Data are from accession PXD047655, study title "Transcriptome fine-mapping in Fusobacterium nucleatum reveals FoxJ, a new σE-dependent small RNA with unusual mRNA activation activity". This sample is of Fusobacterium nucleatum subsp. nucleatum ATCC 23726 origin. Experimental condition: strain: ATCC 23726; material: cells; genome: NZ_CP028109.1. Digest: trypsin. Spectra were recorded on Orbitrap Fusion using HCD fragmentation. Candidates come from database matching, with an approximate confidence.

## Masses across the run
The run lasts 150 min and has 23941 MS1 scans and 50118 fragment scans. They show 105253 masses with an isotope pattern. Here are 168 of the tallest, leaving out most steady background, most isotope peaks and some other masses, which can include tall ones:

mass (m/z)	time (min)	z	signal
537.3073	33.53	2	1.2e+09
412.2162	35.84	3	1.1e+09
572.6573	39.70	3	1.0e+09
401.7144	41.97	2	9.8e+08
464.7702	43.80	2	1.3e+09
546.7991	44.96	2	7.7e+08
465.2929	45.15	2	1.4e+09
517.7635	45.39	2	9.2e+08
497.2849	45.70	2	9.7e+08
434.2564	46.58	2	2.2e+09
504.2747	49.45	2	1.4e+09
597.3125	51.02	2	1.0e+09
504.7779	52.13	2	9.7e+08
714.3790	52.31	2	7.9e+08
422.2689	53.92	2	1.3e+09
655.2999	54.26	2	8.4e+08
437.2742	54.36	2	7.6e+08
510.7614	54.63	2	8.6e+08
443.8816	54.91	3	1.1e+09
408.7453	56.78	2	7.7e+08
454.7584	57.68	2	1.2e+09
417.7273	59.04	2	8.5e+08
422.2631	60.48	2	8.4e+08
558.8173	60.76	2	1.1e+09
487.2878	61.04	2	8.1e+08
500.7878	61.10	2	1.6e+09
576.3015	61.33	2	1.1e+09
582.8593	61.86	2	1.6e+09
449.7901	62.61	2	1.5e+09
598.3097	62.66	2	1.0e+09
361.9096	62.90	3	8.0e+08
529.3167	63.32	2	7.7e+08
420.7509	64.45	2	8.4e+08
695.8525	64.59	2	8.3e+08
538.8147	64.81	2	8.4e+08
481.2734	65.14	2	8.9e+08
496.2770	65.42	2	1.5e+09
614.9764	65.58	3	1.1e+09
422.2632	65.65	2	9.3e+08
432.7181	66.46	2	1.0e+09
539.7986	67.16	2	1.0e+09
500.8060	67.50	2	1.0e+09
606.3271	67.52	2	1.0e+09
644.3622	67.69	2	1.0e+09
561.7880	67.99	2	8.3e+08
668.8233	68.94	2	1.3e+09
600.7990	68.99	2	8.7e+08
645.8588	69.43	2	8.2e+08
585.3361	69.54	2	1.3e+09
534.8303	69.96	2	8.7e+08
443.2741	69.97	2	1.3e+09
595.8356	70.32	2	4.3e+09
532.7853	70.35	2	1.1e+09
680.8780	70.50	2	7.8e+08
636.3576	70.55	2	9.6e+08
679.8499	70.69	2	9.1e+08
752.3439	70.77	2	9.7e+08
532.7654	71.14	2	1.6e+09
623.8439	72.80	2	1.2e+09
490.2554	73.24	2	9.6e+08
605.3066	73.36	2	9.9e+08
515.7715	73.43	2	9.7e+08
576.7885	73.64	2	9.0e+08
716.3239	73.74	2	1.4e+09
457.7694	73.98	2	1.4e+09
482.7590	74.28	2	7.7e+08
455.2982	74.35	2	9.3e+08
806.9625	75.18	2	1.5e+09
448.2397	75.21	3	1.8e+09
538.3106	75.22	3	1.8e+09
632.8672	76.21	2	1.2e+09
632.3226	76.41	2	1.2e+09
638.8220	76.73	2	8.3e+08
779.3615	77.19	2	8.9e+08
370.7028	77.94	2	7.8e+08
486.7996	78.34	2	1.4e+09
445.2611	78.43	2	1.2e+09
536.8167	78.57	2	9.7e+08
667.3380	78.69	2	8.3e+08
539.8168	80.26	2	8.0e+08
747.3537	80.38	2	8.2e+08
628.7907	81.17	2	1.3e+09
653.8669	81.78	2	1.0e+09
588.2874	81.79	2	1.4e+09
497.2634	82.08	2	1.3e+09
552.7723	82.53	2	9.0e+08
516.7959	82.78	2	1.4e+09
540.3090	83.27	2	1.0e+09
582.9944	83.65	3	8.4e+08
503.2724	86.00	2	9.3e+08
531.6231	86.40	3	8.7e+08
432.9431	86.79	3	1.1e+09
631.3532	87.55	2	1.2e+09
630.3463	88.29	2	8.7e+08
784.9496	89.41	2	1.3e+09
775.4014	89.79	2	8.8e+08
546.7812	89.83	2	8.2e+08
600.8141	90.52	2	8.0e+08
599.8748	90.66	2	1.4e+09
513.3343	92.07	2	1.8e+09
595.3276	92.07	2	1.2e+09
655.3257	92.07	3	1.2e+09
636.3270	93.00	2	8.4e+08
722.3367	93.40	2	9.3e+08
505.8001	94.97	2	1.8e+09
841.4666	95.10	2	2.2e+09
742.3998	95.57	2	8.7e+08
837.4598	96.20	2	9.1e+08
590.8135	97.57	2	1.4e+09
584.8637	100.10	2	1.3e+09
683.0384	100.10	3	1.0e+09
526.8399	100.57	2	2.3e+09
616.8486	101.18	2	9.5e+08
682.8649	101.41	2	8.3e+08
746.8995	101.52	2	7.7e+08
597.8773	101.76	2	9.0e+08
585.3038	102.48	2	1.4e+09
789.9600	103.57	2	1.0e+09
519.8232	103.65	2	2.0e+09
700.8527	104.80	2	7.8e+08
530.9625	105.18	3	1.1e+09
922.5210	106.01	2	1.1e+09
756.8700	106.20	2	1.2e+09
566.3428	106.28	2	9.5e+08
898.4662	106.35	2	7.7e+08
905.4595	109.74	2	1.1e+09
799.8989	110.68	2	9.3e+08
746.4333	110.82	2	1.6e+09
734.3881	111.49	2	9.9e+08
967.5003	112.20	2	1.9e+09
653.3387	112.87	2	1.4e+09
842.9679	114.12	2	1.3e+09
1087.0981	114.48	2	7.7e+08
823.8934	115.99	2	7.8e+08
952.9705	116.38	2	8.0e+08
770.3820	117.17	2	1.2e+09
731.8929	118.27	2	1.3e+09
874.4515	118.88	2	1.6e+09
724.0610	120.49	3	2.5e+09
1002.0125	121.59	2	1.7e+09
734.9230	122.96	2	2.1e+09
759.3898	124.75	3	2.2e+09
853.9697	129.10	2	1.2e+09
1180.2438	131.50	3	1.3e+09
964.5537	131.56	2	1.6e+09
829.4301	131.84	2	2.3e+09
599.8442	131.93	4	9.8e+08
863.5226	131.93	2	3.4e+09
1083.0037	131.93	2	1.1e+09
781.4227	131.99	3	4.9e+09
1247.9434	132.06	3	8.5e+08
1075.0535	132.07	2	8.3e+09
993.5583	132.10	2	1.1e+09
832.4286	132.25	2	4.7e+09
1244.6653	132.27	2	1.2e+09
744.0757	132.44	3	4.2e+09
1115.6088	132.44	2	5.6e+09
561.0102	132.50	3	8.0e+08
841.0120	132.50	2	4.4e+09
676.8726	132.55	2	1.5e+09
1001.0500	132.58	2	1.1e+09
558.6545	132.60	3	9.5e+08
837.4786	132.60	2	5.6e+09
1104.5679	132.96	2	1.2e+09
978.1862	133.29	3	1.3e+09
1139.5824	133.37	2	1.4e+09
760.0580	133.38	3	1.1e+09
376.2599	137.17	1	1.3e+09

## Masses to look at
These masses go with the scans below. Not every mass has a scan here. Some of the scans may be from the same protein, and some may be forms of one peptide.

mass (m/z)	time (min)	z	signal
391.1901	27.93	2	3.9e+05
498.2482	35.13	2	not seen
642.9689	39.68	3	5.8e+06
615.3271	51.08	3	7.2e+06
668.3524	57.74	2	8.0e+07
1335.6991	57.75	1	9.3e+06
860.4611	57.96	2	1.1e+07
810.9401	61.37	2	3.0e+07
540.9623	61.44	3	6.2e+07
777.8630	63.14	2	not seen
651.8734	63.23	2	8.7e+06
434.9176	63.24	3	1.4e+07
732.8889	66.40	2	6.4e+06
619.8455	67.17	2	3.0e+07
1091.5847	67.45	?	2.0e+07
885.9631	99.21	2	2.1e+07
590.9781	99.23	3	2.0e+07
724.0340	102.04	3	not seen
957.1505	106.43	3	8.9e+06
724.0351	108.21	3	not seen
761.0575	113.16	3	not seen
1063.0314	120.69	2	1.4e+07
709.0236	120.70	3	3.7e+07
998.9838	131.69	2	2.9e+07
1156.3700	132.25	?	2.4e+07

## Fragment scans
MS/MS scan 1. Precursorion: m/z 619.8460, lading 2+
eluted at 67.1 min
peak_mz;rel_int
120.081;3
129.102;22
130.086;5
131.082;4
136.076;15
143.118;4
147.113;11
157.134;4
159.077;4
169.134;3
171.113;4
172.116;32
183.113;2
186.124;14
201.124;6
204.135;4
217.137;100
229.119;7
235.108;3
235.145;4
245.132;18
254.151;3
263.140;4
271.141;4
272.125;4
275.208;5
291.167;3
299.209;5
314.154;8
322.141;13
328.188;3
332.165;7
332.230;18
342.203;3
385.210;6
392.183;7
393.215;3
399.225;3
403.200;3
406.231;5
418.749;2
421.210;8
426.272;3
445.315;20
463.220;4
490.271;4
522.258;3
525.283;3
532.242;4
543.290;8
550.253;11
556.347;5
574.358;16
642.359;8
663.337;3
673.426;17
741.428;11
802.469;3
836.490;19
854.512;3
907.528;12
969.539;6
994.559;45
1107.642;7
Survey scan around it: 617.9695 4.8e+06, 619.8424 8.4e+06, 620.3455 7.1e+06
Assigned peaks: 217.137 (a2), 994.559 (y9), 129.102 (y1-H2O), 445.315 (y4), 836.490 (y7), 332.230 (y3), 245.132 (b2), 673.426 (y6), 574.358 (y5), 136.076 (imm Y), 186.124 (internal GK), 322.141 (internal SAY), 907.528 (y8), 147.113 (y1), 314.154 (b3-H2O), 421.210 (internal SAYV), 392.183 (internal YVE), 332.165 (b3), 1107.642 (y10), 229.119 (internal VE), 201.124 (internal LS), 130.086 (y1-NH3), 275.208 (y2), 556.347 (y5-H2O), 299.209 (internal IGK), 171.113 (internal IG), 263.140 (internal YV), 235.145 (internal YV-CO), 159.077 (internal SA), 463.220 (internal AYVE), 143.118 (internal IG-CO), 131.082 (internal SA-CO), 403.200 (b4), 235.108 (internal AY), 399.225 (internal VEIG), 342.203 (internal VEI), 418.749 (y7 2+), 183.113 (internal LS-H2O)
Best candidate: MLSAYVEIGKK [low, 50%]; or MLSAYVELGKK [low, 50%]
I/L variants: identical fragment masses.
Source protein: Serine protease (FN1950, Q8R6D6)

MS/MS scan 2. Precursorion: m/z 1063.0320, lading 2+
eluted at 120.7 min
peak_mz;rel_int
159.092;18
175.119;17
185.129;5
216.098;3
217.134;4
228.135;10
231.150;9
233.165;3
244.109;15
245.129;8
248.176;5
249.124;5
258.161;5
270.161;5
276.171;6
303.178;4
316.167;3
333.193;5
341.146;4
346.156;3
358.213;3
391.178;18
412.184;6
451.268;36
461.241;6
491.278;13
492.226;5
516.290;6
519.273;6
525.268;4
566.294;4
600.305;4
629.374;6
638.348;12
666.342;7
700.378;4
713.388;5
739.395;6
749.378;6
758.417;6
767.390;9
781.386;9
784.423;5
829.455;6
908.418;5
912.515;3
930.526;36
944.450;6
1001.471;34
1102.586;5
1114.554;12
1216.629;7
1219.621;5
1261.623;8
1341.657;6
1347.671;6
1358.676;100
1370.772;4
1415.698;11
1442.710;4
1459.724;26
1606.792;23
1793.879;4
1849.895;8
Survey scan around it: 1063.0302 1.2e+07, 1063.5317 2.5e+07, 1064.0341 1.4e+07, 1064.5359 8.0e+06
Assigned peaks: 1358.676 (y11), 451.268 (y3), 1001.471 (y8), 1459.724 (y12), 1606.792 (y13), 391.178 (internal FGW), 159.092 (imm W), 175.119 (y1), 244.109 (internal GW), 491.278 (a4), 638.348 (a5), 1114.554 (y9), 781.386 (y6), 767.390 (b6), 1261.623 (y10), 1849.895 (y15), 245.129 (internal PF), 666.342 (b5), 519.273 (b4), 1341.657 (y11-NH3), 276.171 (b2), 739.395 (a6), 944.450 (y7), 749.378 (b6-H2O), 249.124 (internal FT), 333.193 (b3), 492.226 (internal GWFT), 258.161 (b2-H2O), 248.176 (a2), 217.134 (internal PF-CO), 566.294 (y4), 1442.710 (y12-NH3), 216.098 (internal SQ), 358.213 (internal PFI), 316.167 (b3-NH3)
Best candidate: KFGWFTPFIGYSQDYLR [high, 99%]
Source protein: Serine protease (FN1950, Q8R6D6)

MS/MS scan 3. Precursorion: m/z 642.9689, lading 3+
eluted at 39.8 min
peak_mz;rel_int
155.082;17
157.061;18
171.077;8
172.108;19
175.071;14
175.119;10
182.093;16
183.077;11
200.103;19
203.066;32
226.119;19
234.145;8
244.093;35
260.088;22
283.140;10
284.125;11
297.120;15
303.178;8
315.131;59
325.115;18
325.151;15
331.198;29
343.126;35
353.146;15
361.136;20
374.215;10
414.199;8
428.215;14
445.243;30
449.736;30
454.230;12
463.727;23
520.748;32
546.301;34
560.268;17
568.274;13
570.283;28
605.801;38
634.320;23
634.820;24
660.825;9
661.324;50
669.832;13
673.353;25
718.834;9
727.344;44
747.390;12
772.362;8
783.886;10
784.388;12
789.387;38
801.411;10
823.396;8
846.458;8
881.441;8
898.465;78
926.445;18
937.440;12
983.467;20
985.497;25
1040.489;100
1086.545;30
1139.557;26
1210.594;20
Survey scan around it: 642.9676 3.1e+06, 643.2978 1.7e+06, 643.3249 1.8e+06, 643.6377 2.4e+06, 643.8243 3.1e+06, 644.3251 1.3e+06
Assigned peaks: nothing assigned
Best candidate: no reliable match
Several fragments fit a peptide of similar m/z: QATSPQLDNPSK (2+, m/z 643.32): 200.103 (b2), 234.145 (y2), 331.198 (y3), 445.243 (y4), 560.268 (y5), 673.353 (y6), 801.411 (y7), 898.465 (y8), 985.497 (y9), 1086.545 (y10)

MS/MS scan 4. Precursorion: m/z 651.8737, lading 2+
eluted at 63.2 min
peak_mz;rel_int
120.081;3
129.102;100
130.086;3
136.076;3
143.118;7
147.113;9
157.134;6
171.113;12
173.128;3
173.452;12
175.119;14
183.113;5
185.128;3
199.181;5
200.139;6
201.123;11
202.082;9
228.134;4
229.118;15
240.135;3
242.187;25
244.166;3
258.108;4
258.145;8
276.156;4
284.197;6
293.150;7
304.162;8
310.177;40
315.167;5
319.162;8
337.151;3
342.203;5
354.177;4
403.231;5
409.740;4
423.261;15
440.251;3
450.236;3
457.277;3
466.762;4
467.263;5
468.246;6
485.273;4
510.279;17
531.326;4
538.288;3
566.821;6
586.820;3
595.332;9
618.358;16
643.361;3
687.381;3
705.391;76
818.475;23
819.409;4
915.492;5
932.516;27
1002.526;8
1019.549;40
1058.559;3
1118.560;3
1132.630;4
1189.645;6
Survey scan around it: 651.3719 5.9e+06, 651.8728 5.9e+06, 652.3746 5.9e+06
Assigned peaks: 705.391 (y6), 1019.549 (y9), 932.516 (y8), 818.475 (y7), 510.279 (y9 2+), 618.358 (y5), 229.118 (internal VE), 175.119 (y1), 171.113 (b2), 201.123 (internal LS), 595.332 (y11 2+), 202.082 (internal SN), 1002.526 (y9-NH3), 304.162 (y2), 258.145 (internal GLS), 143.118 (a2), 468.246 (b5-NH3), 200.139 (internal NI-CO), 566.821 (y10 2+), 1189.645 (y11), 284.197 (b3), 403.231 (y3), 315.167 (internal LSN), 915.492 (y8-NH3), 183.113 (internal LS-H2O), 467.263 (b5-H2O), 531.326 (y4), 485.273 (b5), 466.762 (y8 2+), 228.134 (internal NI), 409.740 (y7 2+), 1132.630 (y10), 643.361 (p-NH3 2+), 240.135 (internal GLS-H2O), 457.277 (a5), 173.128 (internal LS-CO), 586.820 (y11-NH3 2+), 687.381 (y6-H2O)
Best candidate: LGLSNISSKVER [high, 99%]
Source protein: Serine protease (FN1950, Q8R6D6)

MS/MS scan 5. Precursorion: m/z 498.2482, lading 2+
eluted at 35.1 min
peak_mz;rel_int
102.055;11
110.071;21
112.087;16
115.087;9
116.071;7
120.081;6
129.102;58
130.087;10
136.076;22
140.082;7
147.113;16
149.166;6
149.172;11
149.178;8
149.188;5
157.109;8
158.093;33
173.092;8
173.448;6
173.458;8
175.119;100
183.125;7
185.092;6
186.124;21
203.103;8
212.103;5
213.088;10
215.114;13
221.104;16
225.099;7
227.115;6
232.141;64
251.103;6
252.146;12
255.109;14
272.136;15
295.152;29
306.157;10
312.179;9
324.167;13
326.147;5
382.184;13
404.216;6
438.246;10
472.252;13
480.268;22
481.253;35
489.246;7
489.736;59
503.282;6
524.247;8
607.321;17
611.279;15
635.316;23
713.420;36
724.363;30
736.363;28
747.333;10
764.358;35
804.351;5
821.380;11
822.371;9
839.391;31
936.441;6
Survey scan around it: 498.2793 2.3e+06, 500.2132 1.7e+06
Assigned peaks: 175.119 (y1), 232.141 (y2), 489.736 (p-NH3 2+), 764.358 (b6), 158.093 (y1-NH3), 839.391 (y7), 724.363 (y6), 736.363 (a6), 635.316 (b5), 136.076 (imm Y), 607.321 (a5), 112.087 (imm R-NH3), 272.136 (b2), 611.279 (y5), 255.109 (b2-NH3), 472.252 (b4), 215.114 (y2-NH3), 102.055 (imm E), 821.380 (b7), 747.333 (b6-NH3), 822.371 (y7-NH3), 524.247 (y4), 157.109 (y1-H2O), 489.246 (p-H2O 2+), 251.103 (internal SY), 804.351 (b7-NH3)
Best candidate: RDLSYEGR [high, 99%]
Source protein: Serine protease (FN1950, Q8R6D6)

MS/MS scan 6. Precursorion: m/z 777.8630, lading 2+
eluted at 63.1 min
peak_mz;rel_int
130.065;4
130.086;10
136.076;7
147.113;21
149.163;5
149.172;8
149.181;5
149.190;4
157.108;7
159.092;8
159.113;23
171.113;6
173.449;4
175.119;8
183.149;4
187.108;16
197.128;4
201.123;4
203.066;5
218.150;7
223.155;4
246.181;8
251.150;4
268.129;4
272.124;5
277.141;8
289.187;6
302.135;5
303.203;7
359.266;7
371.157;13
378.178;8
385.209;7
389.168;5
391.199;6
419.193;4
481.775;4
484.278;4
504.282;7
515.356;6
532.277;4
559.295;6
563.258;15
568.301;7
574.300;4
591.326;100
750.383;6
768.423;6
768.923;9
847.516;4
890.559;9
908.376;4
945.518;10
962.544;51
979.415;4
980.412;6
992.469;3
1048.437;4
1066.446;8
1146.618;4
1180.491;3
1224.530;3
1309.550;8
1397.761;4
Assigned peaks: 147.113 (y1), 563.258 (b5), 130.086 (y1-NH3), 1309.550 (b12), 246.181 (y2), 159.092 (imm W), 1066.446 (b10), 303.203 (y3), 980.412 (b9 isotope), 979.415 (b9), 1048.437 (b10-H2O), 908.376 (b8), 992.469 (y9)
Best candidate: RGSFDESEASWGVK [high, 99%]
Source protein: Serine protease (FN1950, Q8R6D6) (or a close relative)

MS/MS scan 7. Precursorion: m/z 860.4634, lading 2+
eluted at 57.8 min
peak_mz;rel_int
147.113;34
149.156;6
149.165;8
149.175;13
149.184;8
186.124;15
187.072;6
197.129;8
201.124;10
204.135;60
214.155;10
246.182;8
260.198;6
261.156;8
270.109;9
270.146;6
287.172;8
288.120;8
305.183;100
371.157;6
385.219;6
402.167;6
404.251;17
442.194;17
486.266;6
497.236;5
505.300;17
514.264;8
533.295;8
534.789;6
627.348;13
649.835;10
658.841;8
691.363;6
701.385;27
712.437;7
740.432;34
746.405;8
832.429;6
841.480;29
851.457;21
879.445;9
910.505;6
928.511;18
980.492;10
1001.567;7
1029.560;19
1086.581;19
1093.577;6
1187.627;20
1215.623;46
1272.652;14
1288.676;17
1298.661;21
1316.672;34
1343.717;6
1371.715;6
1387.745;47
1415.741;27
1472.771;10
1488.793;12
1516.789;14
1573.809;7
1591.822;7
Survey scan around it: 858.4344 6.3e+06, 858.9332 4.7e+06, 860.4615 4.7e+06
Assigned peaks: 305.183 (y3), 204.135 (y2), 1387.745 (a13), 1215.623 (b11), 740.432 (b6), 1316.672 (b12), 147.113 (y1), 841.480 (b7), 1415.741 (b13), 851.457 (p-H2O 2+), 1298.661 (b12-H2O), 1187.627 (a11), 1086.581 (b10), 1029.560 (b9), 928.511 (b8), 505.300 (y5), 404.251 (y4), 1288.676 (a12), 186.124 (y2-H2O), 1516.789 (b14), 627.348 (b5), 1488.793 (a14), 201.124 (a2), 980.492 (y10), 649.835 (b12-H2O 2+), 879.445 (y9), 270.109 (internal TGE-H2O), 514.264 (b4), 287.172 (y3-H2O), 288.120 (internal TGE), 658.841 (b12 2+), 746.405 (y14 2+), 1001.567 (a9), 1573.809 (b15), 712.437 (a6), 385.219 (b3), 910.505 (b8-H2O), 187.072 (internal GE), 691.363 (y7), 534.789 (b10-H2O 2+), 486.266 (a4), 1093.577 (y11), 497.236 (b4-NH3)
Best candidate: VERELLTSTGETVTGK [high, 99%]
Source protein: Serine protease (FN1950, Q8R6D6)

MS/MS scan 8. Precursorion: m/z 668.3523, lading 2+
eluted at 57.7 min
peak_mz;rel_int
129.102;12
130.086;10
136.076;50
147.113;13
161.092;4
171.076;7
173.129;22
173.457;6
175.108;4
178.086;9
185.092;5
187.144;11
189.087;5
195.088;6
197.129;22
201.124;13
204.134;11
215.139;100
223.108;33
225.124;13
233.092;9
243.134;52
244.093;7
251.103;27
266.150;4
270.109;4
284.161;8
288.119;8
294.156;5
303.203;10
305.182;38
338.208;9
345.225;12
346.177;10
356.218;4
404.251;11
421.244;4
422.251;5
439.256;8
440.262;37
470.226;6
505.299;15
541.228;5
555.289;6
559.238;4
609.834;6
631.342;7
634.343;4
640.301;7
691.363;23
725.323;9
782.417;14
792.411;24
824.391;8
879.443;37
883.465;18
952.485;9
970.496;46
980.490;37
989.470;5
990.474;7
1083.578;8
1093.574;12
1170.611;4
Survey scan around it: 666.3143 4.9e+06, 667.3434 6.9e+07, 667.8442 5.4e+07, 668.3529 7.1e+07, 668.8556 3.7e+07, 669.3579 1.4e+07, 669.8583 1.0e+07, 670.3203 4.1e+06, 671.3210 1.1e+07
Relative to scan 7, the neutral mass is about 384.22 Da lighter. The peaks in common include scan 7's y2, y3, y4, y5, y7, y9, y10 and y11. Moved by the same mass: scan 7's b6 to 356.218 (b3 here).
Assigned peaks: 215.139 (a2), 243.134 (b2), 305.182 (y3), 980.490 (y10), 879.443 (y9), 792.411 (y8), 691.363 (y7), 173.129 (internal TV-CO), 505.299 (y5), 147.113 (y1), 201.124 (internal TV), 225.124 (b2-H2O), 1093.574 (y11), 129.102 (y1-H2O), 204.134 (y2), 404.251 (y4), 130.086 (y1-NH3), 338.208 (b3-H2O), 439.256 (b4-H2O), 288.119 (internal TGE), 171.076 (internal TS-H2O), 189.087 (internal TS), 634.343 (y6), 356.218 (b3), 161.092 (internal TS-CO), 270.109 (internal TGE-H2O)
Best candidate: ELLTSTGETVTGK [high, 99%]
Source protein: Serine protease (FN1950, Q8R6D6)

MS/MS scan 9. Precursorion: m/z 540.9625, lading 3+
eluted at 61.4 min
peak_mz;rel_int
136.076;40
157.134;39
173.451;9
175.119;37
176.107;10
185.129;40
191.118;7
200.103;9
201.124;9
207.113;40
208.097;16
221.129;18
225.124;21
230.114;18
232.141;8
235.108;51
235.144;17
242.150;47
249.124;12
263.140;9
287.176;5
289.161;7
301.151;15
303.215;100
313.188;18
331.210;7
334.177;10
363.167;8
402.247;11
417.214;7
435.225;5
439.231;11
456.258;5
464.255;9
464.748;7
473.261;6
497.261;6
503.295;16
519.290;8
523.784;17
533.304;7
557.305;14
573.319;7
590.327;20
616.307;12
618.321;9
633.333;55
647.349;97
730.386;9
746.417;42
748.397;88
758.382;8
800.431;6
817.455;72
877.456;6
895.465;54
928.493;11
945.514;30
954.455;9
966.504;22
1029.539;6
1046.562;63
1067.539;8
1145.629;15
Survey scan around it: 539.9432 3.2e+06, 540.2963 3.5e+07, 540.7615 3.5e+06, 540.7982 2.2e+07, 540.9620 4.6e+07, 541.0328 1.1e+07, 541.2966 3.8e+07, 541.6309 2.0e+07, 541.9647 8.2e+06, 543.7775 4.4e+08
Assigned peaks: 303.215 (y2), 817.455 (y7), 1046.562 (y9), 633.333 (y5), 235.108 (internal AY), 242.150 (b2), 746.417 (y6), 136.076 (imm Y), 207.113 (internal AY-CO), 175.119 (y1), 945.514 (y8), 225.124 (b2-NH3), 313.188 (b3), 230.114 (internal TQ), 235.144 (internal YV-CO), 523.784 (y9 2+), 1145.629 (y10), 301.151 (internal TQA), 557.305 (b5-H2O), 616.307 (y5-NH3), 928.493 (y8-NH3), 334.177 (internal AYV), 201.124 (internal VT), 263.140 (internal YV), 200.103 (internal QA), 464.255 (y8-H2O 2+), 519.290 (y4), 363.167 (internal QAY), 464.748 (y8-NH3 2+), 573.319 (y10 2+), 473.261 (y8 2+), 800.431 (y7-NH3), 1029.539 (y9-NH3), 435.225 (internal AYVT)
Best candidate: LQAYVTQAINTDKR [high, 99%]
Source protein: Serine protease (FN1950, Q8R6D6)
Probably mixed in: LAFTGSTAVGR (2+, m/z 540.30): 185.129 (b2), 232.141 (y2), 331.210 (y3), 402.247 (y4), 503.295 (y5), 590.327 (y6), 647.349 (y7), 748.397 (y8), 895.465 (y9), 966.504 (y10)

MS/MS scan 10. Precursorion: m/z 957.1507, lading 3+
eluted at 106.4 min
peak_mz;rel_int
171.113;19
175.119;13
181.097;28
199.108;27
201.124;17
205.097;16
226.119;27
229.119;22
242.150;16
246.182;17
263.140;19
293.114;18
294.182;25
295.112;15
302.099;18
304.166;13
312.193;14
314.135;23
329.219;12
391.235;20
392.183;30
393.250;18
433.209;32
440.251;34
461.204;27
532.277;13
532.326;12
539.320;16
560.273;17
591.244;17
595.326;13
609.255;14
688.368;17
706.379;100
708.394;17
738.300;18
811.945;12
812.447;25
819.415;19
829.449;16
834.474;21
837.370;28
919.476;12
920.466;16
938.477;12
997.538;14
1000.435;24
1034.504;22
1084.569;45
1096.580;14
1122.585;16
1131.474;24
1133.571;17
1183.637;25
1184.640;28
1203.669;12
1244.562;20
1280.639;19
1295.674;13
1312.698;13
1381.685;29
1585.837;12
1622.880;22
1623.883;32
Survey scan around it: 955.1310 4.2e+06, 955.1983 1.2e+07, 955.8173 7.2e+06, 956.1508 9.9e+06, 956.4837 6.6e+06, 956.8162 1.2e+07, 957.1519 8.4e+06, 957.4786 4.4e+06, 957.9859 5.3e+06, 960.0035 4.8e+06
Assigned peaks: nothing assigned
Best candidate: unidentified

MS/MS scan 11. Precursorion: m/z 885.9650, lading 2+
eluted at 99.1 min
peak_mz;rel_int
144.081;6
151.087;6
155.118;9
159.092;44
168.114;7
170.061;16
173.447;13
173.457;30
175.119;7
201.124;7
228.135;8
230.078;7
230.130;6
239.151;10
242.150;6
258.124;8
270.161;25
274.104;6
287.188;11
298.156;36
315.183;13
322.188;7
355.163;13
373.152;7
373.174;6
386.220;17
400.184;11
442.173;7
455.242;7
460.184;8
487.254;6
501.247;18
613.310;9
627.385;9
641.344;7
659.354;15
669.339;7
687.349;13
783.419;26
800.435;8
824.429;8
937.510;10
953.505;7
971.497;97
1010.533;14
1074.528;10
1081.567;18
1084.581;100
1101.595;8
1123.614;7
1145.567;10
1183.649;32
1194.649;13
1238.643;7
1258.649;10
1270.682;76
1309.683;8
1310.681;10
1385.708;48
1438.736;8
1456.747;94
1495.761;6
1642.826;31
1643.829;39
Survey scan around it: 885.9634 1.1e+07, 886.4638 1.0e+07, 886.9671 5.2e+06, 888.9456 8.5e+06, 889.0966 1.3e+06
Assigned peaks: 1084.581 (y9), 971.497 (y8), 1456.747 (y13), 1270.682 (y11), 1385.708 (y12), 159.092 (imm W), 1643.829 (y14 isotope), 298.156 (b2-NH3), 1183.649 (y10), 1642.826 (y14), 783.419 (y6), 501.247 (b4), 386.220 (b3), 659.354 (a6), 687.349 (b6), 315.183 (b2), 287.188 (a2), 613.310 (y4), 258.124 (internal WA), 1438.736 (y13-H2O), 460.184 (internal WADS), 800.435 (b7), 373.152 (internal WAD), 322.188 (y2), 201.124 (internal IS), 669.339 (b6-H2O), 373.174 (internal ADSV), 274.104 (internal ADS), 230.130 (internal WA-CO), 242.150 (internal LQ)
Best candidate: KWADSVISTGLQYRF [high, 99%]
Source protein: Serine protease (FN1950, Q8R6D6)
Probably mixed in: DGGLGIIAGGGM[Oxidation]EPELLR (2+, m/z 885.96): 175.119 (y1), 230.078 (b3), 400.184 (b5), 627.385 (y5), 1074.528 (y10), 1145.567 (y11), 1258.649 (y12)

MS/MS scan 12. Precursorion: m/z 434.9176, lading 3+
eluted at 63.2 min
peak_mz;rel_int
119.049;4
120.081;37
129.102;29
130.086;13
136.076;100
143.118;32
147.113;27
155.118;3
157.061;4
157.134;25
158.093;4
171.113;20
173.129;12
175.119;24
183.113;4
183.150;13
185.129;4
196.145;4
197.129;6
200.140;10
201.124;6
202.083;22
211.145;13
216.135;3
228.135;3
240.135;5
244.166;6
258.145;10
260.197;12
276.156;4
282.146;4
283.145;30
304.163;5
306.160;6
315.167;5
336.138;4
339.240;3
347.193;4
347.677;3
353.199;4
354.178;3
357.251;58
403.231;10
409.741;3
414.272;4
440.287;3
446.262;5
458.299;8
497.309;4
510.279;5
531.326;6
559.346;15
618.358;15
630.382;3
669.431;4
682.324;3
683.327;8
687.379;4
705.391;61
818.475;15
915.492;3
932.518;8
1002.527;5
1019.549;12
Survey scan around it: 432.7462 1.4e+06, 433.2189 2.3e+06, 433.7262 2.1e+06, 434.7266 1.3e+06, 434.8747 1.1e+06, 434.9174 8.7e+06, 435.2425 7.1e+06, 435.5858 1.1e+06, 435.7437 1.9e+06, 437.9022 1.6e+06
The same neutral mass as scan 4, in a different charge state and at about the same time. Recurring here: scan 4's y4, y5, y6, y7, y7 2+, y8, y9 and y9 2+.
Assigned peaks: 705.391 (y6), 143.118 (a2), 175.119 (y1), 171.113 (b2), 618.358 (y5), 818.475 (y7), 1019.549 (y9), 403.231 (y3), 258.145 (internal GLS), 932.518 (y8), 531.326 (y4), 315.167 (internal LSN), 304.163 (y2), 1002.527 (y9-NH3), 240.135 (internal GLS-H2O), 510.279 (y9 2+), 353.199 (y6 2+), 687.379 (y6-H2O), 158.093 (y1-NH3), 915.492 (y8-NH3), 409.741 (y7 2+)
Best candidate: LGLSNISSKVER [high, 99%]
Source protein: Serine protease (FN1950, Q8R6D6)

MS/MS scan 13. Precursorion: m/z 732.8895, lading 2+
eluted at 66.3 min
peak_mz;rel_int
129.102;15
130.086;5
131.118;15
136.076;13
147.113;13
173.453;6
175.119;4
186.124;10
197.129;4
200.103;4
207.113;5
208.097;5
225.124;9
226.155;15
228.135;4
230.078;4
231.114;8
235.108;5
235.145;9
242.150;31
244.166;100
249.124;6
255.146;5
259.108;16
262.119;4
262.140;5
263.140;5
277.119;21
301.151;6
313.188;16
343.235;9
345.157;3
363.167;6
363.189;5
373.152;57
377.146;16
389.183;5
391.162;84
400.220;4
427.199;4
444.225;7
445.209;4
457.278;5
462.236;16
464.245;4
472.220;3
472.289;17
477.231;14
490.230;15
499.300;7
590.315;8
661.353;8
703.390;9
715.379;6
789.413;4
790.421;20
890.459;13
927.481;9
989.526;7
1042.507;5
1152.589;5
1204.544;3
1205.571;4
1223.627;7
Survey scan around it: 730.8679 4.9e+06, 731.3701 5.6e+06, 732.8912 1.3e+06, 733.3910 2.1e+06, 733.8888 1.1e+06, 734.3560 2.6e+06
Against scan 9, the neutral mass is about 156.10 Da lighter. The peaks in common include that scan's b2 and b3. Shifted by that mass: that scan's y2 to 147.113 (y1 here), y4 to 363.189 (y3 here), y5 to 477.231 (y4 here), y6 to 590.315 (y5 here), y7 to 661.353 (y6 here).
Assigned peaks: 242.150 (b2), 313.188 (b3), 462.236 (internal QAYV), 129.102 (y1-H2O), 477.231 (y4), 136.076 (imm Y), 147.113 (y1), 890.459 (y8), 225.124 (b2-NH3), 661.353 (y6), 590.315 (y5), 989.526 (y9), 1223.627 (y11), 301.151 (internal TQA), 363.167 (internal QAY), 1152.589 (y10), 130.086 (y1-NH3), 363.189 (y3), 262.140 (y2), 789.413 (y7), 400.220 (internal VTQA)
Best candidate: LQAYVTQAINTDK [high, 99%]
Source protein: Serine protease (FN1950, Q8R6D6)

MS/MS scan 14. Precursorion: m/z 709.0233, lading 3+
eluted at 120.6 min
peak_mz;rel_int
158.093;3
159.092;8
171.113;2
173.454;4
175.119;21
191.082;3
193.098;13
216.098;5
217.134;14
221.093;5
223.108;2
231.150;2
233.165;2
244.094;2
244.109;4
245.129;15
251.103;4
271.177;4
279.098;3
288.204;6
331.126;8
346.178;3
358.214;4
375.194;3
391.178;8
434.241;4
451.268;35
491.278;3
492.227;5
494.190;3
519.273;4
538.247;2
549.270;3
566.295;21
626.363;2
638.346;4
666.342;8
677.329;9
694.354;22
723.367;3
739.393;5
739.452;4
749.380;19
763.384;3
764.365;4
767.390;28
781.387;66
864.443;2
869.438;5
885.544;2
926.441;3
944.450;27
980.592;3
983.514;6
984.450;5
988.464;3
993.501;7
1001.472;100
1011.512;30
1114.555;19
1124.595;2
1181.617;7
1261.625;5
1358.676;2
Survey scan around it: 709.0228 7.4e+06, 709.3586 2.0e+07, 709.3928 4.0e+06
Same neutral mass as scan 2, in a different charge state and at about the same time. Shared peaks include that scan's y3, y4, y6, y7, y8, y9, y10 and y11.
Assigned peaks: 1001.472 (y8), 781.387 (y6), 451.268 (y3), 1011.512 (b8), 767.390 (b6), 944.450 (y7), 694.354 (y5), 566.295 (y4), 175.119 (y1), 749.380 (b6-H2O), 1114.555 (y9), 245.129 (internal PF), 217.134 (internal PF-CO), 193.098 (internal GY-CO), 677.329 (y5-NH3), 666.342 (b5), 331.126 (internal SQD), 391.178 (internal FGW), 159.092 (imm W), 993.501 (b8-H2O), 1181.617 (b10), 288.204 (y2), 983.514 (a8), 984.450 (y8-NH3), 216.098 (internal SQ), 739.393 (a6), 492.227 (internal GWFT), 1261.625 (y10), 221.093 (internal GY), 244.109 (internal GW), 638.346 (a5), 764.365 (y6-NH3), 434.241 (y3-NH3), 519.273 (b4), 271.177 (y2-NH3), 251.103 (internal YS), 358.214 (internal PFI), 375.194 (b6-H2O 2+), 494.190 (internal YSQD), 346.178 (internal FTP), 549.270 (y4-NH3), 926.441 (y7-H2O), 158.093 (y1-NH3), 491.278 (a4), 279.098 (internal DY), 244.094 (internal QD), 223.108 (internal YS-CO), 864.443 (b7), 171.113 (internal IG), 538.247 (internal FGWF), 1358.676 (y11), 1124.595 (b9)
Best candidate: KFGWFTPFIGYSQDYLR [high, 99%]
Source protein: Serine protease (FN1950, Q8R6D6)

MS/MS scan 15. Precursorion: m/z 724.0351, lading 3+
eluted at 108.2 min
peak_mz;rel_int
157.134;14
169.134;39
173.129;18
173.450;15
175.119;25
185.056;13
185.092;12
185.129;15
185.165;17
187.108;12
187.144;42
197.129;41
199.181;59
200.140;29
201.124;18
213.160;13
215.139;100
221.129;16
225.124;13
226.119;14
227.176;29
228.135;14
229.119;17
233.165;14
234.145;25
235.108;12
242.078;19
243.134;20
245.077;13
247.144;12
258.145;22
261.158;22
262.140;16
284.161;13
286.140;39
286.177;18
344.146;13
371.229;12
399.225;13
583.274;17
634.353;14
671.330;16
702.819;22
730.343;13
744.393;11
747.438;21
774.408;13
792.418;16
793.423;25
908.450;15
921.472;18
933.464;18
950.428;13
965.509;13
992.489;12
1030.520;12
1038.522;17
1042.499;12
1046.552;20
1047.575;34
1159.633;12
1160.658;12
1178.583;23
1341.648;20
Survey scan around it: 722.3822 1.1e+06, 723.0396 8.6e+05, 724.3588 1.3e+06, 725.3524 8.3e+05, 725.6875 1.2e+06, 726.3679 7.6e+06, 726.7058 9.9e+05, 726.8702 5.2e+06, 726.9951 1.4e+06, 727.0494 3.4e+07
Assigned peaks: 215.139 (a2), 793.423 (y6), 1178.583 (y10), 243.134 (b2), 1341.648 (y11), 262.140 (y2), 671.330 (y11 2+), 908.450 (y7), 344.146 (internal VED), 284.161 (internal SPV), 225.124 (b2-H2O)
Best candidate: EISPVFGVYGNVDFRVEDK [low, 45%]; or ELSPVFGVYGNVDFRVEDK [low, 45%]
I/L variants: identical fragment masses.
Source protein: Serine protease (FN1950, Q8R6D6)

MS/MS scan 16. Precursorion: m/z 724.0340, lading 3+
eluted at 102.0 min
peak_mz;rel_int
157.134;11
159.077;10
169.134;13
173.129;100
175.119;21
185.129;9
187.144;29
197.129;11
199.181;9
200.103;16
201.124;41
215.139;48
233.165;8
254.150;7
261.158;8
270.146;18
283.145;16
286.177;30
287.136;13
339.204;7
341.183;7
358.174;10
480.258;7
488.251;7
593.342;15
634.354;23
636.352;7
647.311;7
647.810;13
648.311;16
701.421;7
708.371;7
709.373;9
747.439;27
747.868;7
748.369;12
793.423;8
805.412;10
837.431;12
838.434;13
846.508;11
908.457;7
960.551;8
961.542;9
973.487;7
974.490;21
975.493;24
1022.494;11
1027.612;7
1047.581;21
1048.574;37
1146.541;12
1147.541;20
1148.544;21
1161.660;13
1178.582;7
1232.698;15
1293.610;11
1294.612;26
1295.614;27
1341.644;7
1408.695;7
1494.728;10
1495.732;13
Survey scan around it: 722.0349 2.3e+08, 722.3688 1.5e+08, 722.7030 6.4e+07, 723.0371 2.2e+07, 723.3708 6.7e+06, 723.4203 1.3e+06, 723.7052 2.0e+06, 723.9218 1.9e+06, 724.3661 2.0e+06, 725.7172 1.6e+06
Assigned peaks: 215.139 (a2), 975.493 (b9-H2O isotope), 974.490 (b9-H2O), 1146.541 (b11-NH3), 793.423 (y6), 908.457 (y7), 1341.644 (y11), 1178.582 (y10)
Best candidate: EISPVFGVYGNVDFRVEDK [very low, 30%]; or ELSPVFGVYGNVDFRVEDK [very low, 30%]
I/L variants: identical fragment masses.
Source protein: Serine protease (FN1950, Q8R6D6), if the peptide is right

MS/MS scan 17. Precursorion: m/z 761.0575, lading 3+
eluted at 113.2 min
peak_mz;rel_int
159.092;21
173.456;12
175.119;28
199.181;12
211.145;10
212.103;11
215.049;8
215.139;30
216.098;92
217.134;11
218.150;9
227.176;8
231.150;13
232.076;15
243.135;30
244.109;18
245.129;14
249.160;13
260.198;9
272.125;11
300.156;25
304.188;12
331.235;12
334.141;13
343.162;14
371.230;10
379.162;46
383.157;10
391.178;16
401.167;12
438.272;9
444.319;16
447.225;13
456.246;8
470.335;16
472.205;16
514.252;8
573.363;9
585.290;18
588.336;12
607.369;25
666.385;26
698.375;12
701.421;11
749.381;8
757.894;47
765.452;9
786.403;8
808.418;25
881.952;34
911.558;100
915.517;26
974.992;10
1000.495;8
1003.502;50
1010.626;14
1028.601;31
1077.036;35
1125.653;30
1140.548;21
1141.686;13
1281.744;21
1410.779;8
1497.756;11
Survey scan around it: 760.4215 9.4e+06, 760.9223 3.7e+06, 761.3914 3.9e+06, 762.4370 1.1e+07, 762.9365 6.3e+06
Assigned peaks: 1003.502 (y16 2+), 757.894 (y12 2+), 379.162 (internal YSQ), 1077.036 (y17 2+), 881.952 (y14 2+), 175.119 (y1), 607.369 (y4), 808.418 (y13 2+), 159.092 (imm W), 1140.548 (y9-NH3), 391.178 (internal FGW), 304.188 (y4 2+), 1497.756 (y12-NH3), 974.992 (y15 2+), 749.381 (b6-H2O)
Best candidate: KFGWFTPFIGYSQDYLRR [fairly high, 90%]
Source protein: Serine protease (FN1950, Q8R6D6)

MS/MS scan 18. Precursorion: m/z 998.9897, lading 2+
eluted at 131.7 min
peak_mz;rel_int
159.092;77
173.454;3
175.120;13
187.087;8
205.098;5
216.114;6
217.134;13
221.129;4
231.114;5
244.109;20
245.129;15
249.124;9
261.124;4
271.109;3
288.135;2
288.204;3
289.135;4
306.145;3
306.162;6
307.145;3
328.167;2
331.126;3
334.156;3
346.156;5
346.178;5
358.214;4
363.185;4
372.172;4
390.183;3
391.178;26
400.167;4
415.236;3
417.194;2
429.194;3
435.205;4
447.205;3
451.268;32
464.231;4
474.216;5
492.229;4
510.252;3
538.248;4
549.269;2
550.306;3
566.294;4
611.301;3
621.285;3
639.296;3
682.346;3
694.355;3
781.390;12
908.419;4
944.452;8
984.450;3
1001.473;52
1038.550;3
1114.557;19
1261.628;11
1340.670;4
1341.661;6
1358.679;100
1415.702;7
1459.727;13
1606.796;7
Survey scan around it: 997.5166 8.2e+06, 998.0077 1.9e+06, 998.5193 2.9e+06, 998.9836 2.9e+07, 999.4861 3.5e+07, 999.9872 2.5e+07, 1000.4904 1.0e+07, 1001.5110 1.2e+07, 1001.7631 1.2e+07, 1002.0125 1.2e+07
Compared with scan 14, the neutral mass is about 128.08 Da lighter. The peaks in common include that scan's y4, y5, y6, y7, y8, y9, y10 and y11. Shifted by that mass: scan 14's b5 to 538.248 (b4 here), b6 to 639.296 (b5 here).
Assigned peaks: 1358.679 (y11), 159.092 (imm W), 1001.473 (y8), 451.268 (y3), 391.178 (b3), 244.109 (internal GW), 1114.557 (y9), 245.129 (internal PF), 1459.727 (y12), 175.120 (y1), 217.134 (internal PF-CO), 781.390 (y6), 1261.628 (y10), 249.124 (internal FT), 944.452 (y7), 187.087 (b2-H2O), 1606.796 (y13), 1341.661 (y11-NH3), 306.162 (internal WF-CO), 216.114 (internal GW-CO), 205.098 (b2), 346.178 (internal FTP), 231.114 (internal FT-H2O), 538.248 (b4), 221.129 (internal FT-CO), 358.214 (internal PFI), 363.185 (a3), 566.294 (y4), 492.229 (internal GWFT), 435.205 (internal WFT), 1340.670 (y11-H2O), 611.301 (a5), 984.450 (y8-NH3), 694.355 (y5), 334.156 (internal WF), 639.296 (b5), 288.204 (y2), 331.126 (internal SQD), 621.285 (b5-H2O), 415.236 (internal PFIG), 510.252 (a4), 328.167 (internal FTP-H2O), 549.269 (y4-NH3), 417.194 (internal WFT-H2O)
Best candidate: FGWFTPFIGYSQDYLR [fairly high, 90%]
Source protein: Serine protease (FN1950, Q8R6D6)

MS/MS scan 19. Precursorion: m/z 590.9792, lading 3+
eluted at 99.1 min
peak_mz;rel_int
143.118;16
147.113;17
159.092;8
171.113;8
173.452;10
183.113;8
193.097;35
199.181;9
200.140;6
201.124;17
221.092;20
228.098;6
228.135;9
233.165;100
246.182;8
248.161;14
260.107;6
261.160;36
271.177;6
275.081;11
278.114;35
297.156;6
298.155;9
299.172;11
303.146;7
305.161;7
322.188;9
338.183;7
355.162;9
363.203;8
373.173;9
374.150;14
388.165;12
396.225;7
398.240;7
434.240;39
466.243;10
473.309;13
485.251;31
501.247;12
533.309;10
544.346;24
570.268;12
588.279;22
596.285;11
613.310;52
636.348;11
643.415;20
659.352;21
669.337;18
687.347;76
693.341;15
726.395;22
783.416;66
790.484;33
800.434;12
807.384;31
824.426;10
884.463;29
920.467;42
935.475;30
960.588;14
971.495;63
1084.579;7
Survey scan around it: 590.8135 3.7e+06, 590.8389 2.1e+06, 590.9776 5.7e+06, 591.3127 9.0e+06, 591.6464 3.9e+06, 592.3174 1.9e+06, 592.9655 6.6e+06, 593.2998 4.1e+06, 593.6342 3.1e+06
Same neutral mass as scan 11, at another charge and at about the same time. Recurring here: scan 11's b4, b6, b7, y2, y4, y6, y8 and y9.
Assigned peaks: 687.347 (b6), 783.416 (y6), 971.495 (y8), 613.310 (y4), 485.251 (y3), 884.463 (y7), 726.395 (y5), 588.279 (b5), 659.352 (a6), 669.337 (b6-H2O), 501.247 (b4), 570.268 (b5-H2O), 800.434 (b7), 299.172 (internal GLQ), 596.285 (y4-NH3), 373.173 (internal ADSV), 322.188 (y2), 298.155 (b2-NH3), 159.092 (imm W), 305.161 (y2-NH3), 1084.579 (y9)
Best candidate: KWADSVISTGLQYRF [high, 99%]
Source protein: Serine protease (FN1950, Q8R6D6)
Probably mixed in: GYGLFVAGGIVK (2+, m/z 590.84): 147.113 (y1), 221.092 (b2), 246.182 (y2), 278.114 (b3), 473.309 (y5), 544.346 (y6), 643.415 (y7), 790.484 (y8), 960.588 (y10)

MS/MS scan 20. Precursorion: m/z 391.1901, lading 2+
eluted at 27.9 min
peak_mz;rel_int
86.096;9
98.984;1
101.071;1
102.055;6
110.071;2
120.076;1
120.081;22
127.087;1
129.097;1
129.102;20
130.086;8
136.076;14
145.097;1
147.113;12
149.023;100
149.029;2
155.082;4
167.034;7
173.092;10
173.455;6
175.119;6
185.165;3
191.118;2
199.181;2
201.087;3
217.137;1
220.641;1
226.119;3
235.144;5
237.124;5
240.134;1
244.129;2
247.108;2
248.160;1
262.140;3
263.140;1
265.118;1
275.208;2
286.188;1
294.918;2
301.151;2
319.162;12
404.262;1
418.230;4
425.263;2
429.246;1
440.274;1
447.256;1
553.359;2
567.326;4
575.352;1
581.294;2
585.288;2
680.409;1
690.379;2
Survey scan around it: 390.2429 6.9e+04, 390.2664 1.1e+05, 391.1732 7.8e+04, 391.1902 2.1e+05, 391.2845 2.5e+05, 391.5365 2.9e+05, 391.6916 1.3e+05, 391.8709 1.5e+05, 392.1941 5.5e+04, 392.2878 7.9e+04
Assigned peaks: 129.102 (y1-H2O), 136.076 (imm Y), 147.113 (y1), 319.162 (y3), 173.092 (a2), 130.086 (y1-NH3), 102.055 (imm E), 418.230 (y4), 262.140 (y2), 201.087 (b2), 244.129 (y2-H2O), 581.294 (y5), 301.151 (y3-H2O)
Best candidate: AEYVGDK [high, 99%]
Source protein: Serine protease (FN1950, Q8R6D6)

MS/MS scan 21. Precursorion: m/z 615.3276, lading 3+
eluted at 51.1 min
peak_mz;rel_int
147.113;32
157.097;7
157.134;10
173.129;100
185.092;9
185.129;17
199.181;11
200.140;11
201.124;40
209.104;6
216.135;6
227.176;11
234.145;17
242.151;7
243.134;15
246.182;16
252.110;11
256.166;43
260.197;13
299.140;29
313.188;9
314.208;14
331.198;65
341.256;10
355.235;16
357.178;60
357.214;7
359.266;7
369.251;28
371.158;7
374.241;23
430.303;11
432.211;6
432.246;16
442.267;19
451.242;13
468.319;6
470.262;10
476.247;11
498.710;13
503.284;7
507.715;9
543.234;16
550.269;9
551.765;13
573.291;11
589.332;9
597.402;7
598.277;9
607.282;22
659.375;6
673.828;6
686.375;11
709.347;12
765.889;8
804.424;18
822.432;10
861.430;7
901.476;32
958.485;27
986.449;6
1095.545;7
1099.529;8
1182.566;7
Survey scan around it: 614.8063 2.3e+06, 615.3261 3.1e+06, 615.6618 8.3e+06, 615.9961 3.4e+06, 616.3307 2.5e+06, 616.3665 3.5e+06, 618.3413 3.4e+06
Assigned peaks: 173.129 (a2), 331.198 (y3), 201.124 (b2), 147.113 (y1), 958.485 (y9), 234.145 (y2), 432.246 (y4), 314.208 (b3), 709.347 (y13 2+), 822.432 (y15 2+), 313.188 (y3-H2O), 765.889 (y14 2+), 157.097 (y3-H2O 2+), 861.430 (y8), 1095.545 (y10), 673.828 (y12 2+), 216.135 (y2-H2O), 659.375 (y6)
Best candidate: SIILAHNHPSDNITPSK [high, 99%]
Source protein: UPF0758 protein FN0909 (FN0909, Q8RF15)
Probably mixed in: YYPSQLSGGQK (2+, m/z 614.30): 476.247 (y5), 589.332 (y6), 804.424 (y8), 901.476 (y9)

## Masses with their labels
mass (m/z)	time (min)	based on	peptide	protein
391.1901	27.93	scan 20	AEYVGDK	Serine protease (Q8R6D6)
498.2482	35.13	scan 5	RDLSYEGR	Serine protease (Q8R6D6)
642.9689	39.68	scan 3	no label	-
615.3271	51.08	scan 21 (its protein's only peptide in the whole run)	SIILAHNHPSDNITPSK	FN0909 (rests on one peptide)
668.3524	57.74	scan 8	ELLTSTGETVTGK	Serine protease (Q8R6D6)
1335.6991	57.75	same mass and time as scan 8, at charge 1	ELLTSTGETVTGK	Serine protease (Q8R6D6)
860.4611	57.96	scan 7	VERELLTSTGETVTGK	Serine protease (Q8R6D6)
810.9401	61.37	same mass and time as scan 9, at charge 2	LQAYVTQAINTDKR	Serine protease (Q8R6D6)
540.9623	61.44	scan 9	LQAYVTQAINTDKR	Serine protease (Q8R6D6)
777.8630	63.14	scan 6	RGSFDESEASWGVK	Serine protease (Q8R6D6) (or a close relative)
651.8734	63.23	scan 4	LGLSNISSKVER	Serine protease (Q8R6D6)
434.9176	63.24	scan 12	LGLSNISSKVER	Serine protease (Q8R6D6)
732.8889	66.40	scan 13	LQAYVTQAINTDK	Serine protease (Q8R6D6)
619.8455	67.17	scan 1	MLSAYVEIGKK (I or L uncertain)	Serine protease (Q8R6D6)
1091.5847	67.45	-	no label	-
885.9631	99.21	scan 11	KWADSVISTGLQYRF	Serine protease (Q8R6D6)
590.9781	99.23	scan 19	KWADSVISTGLQYRF	Serine protease (Q8R6D6)
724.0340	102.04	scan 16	EISPVFGVYGNVDFRVEDK (only a guess)	Serine protease (Q8R6D6), if the peptide is right
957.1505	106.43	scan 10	no label	-
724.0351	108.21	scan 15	EISPVFGVYGNVDFRVEDK (I or L uncertain)	Serine protease (Q8R6D6)
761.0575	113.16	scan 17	KFGWFTPFIGYSQDYLRR	Serine protease (Q8R6D6)
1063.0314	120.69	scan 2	KFGWFTPFIGYSQDYLR	Serine protease (Q8R6D6)
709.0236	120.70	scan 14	KFGWFTPFIGYSQDYLR	Serine protease (Q8R6D6)
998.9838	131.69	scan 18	FGWFTPFIGYSQDYLR	Serine protease (Q8R6D6)
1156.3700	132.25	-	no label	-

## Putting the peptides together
- Scans 1, 2, 4, 5, 6, 7, 8, 9, 11, 12, 13, 14, 15, 17, 18, 19 and 20: 14 peptides of Serine protease (FN1950, Q8R6D6). These scans cover residues 751-775, 782-822, 839-845, 848-868 and 897-930 of its 930 residues. 1 of the peptides could also come from a close relative. Scan 16 may belong here too.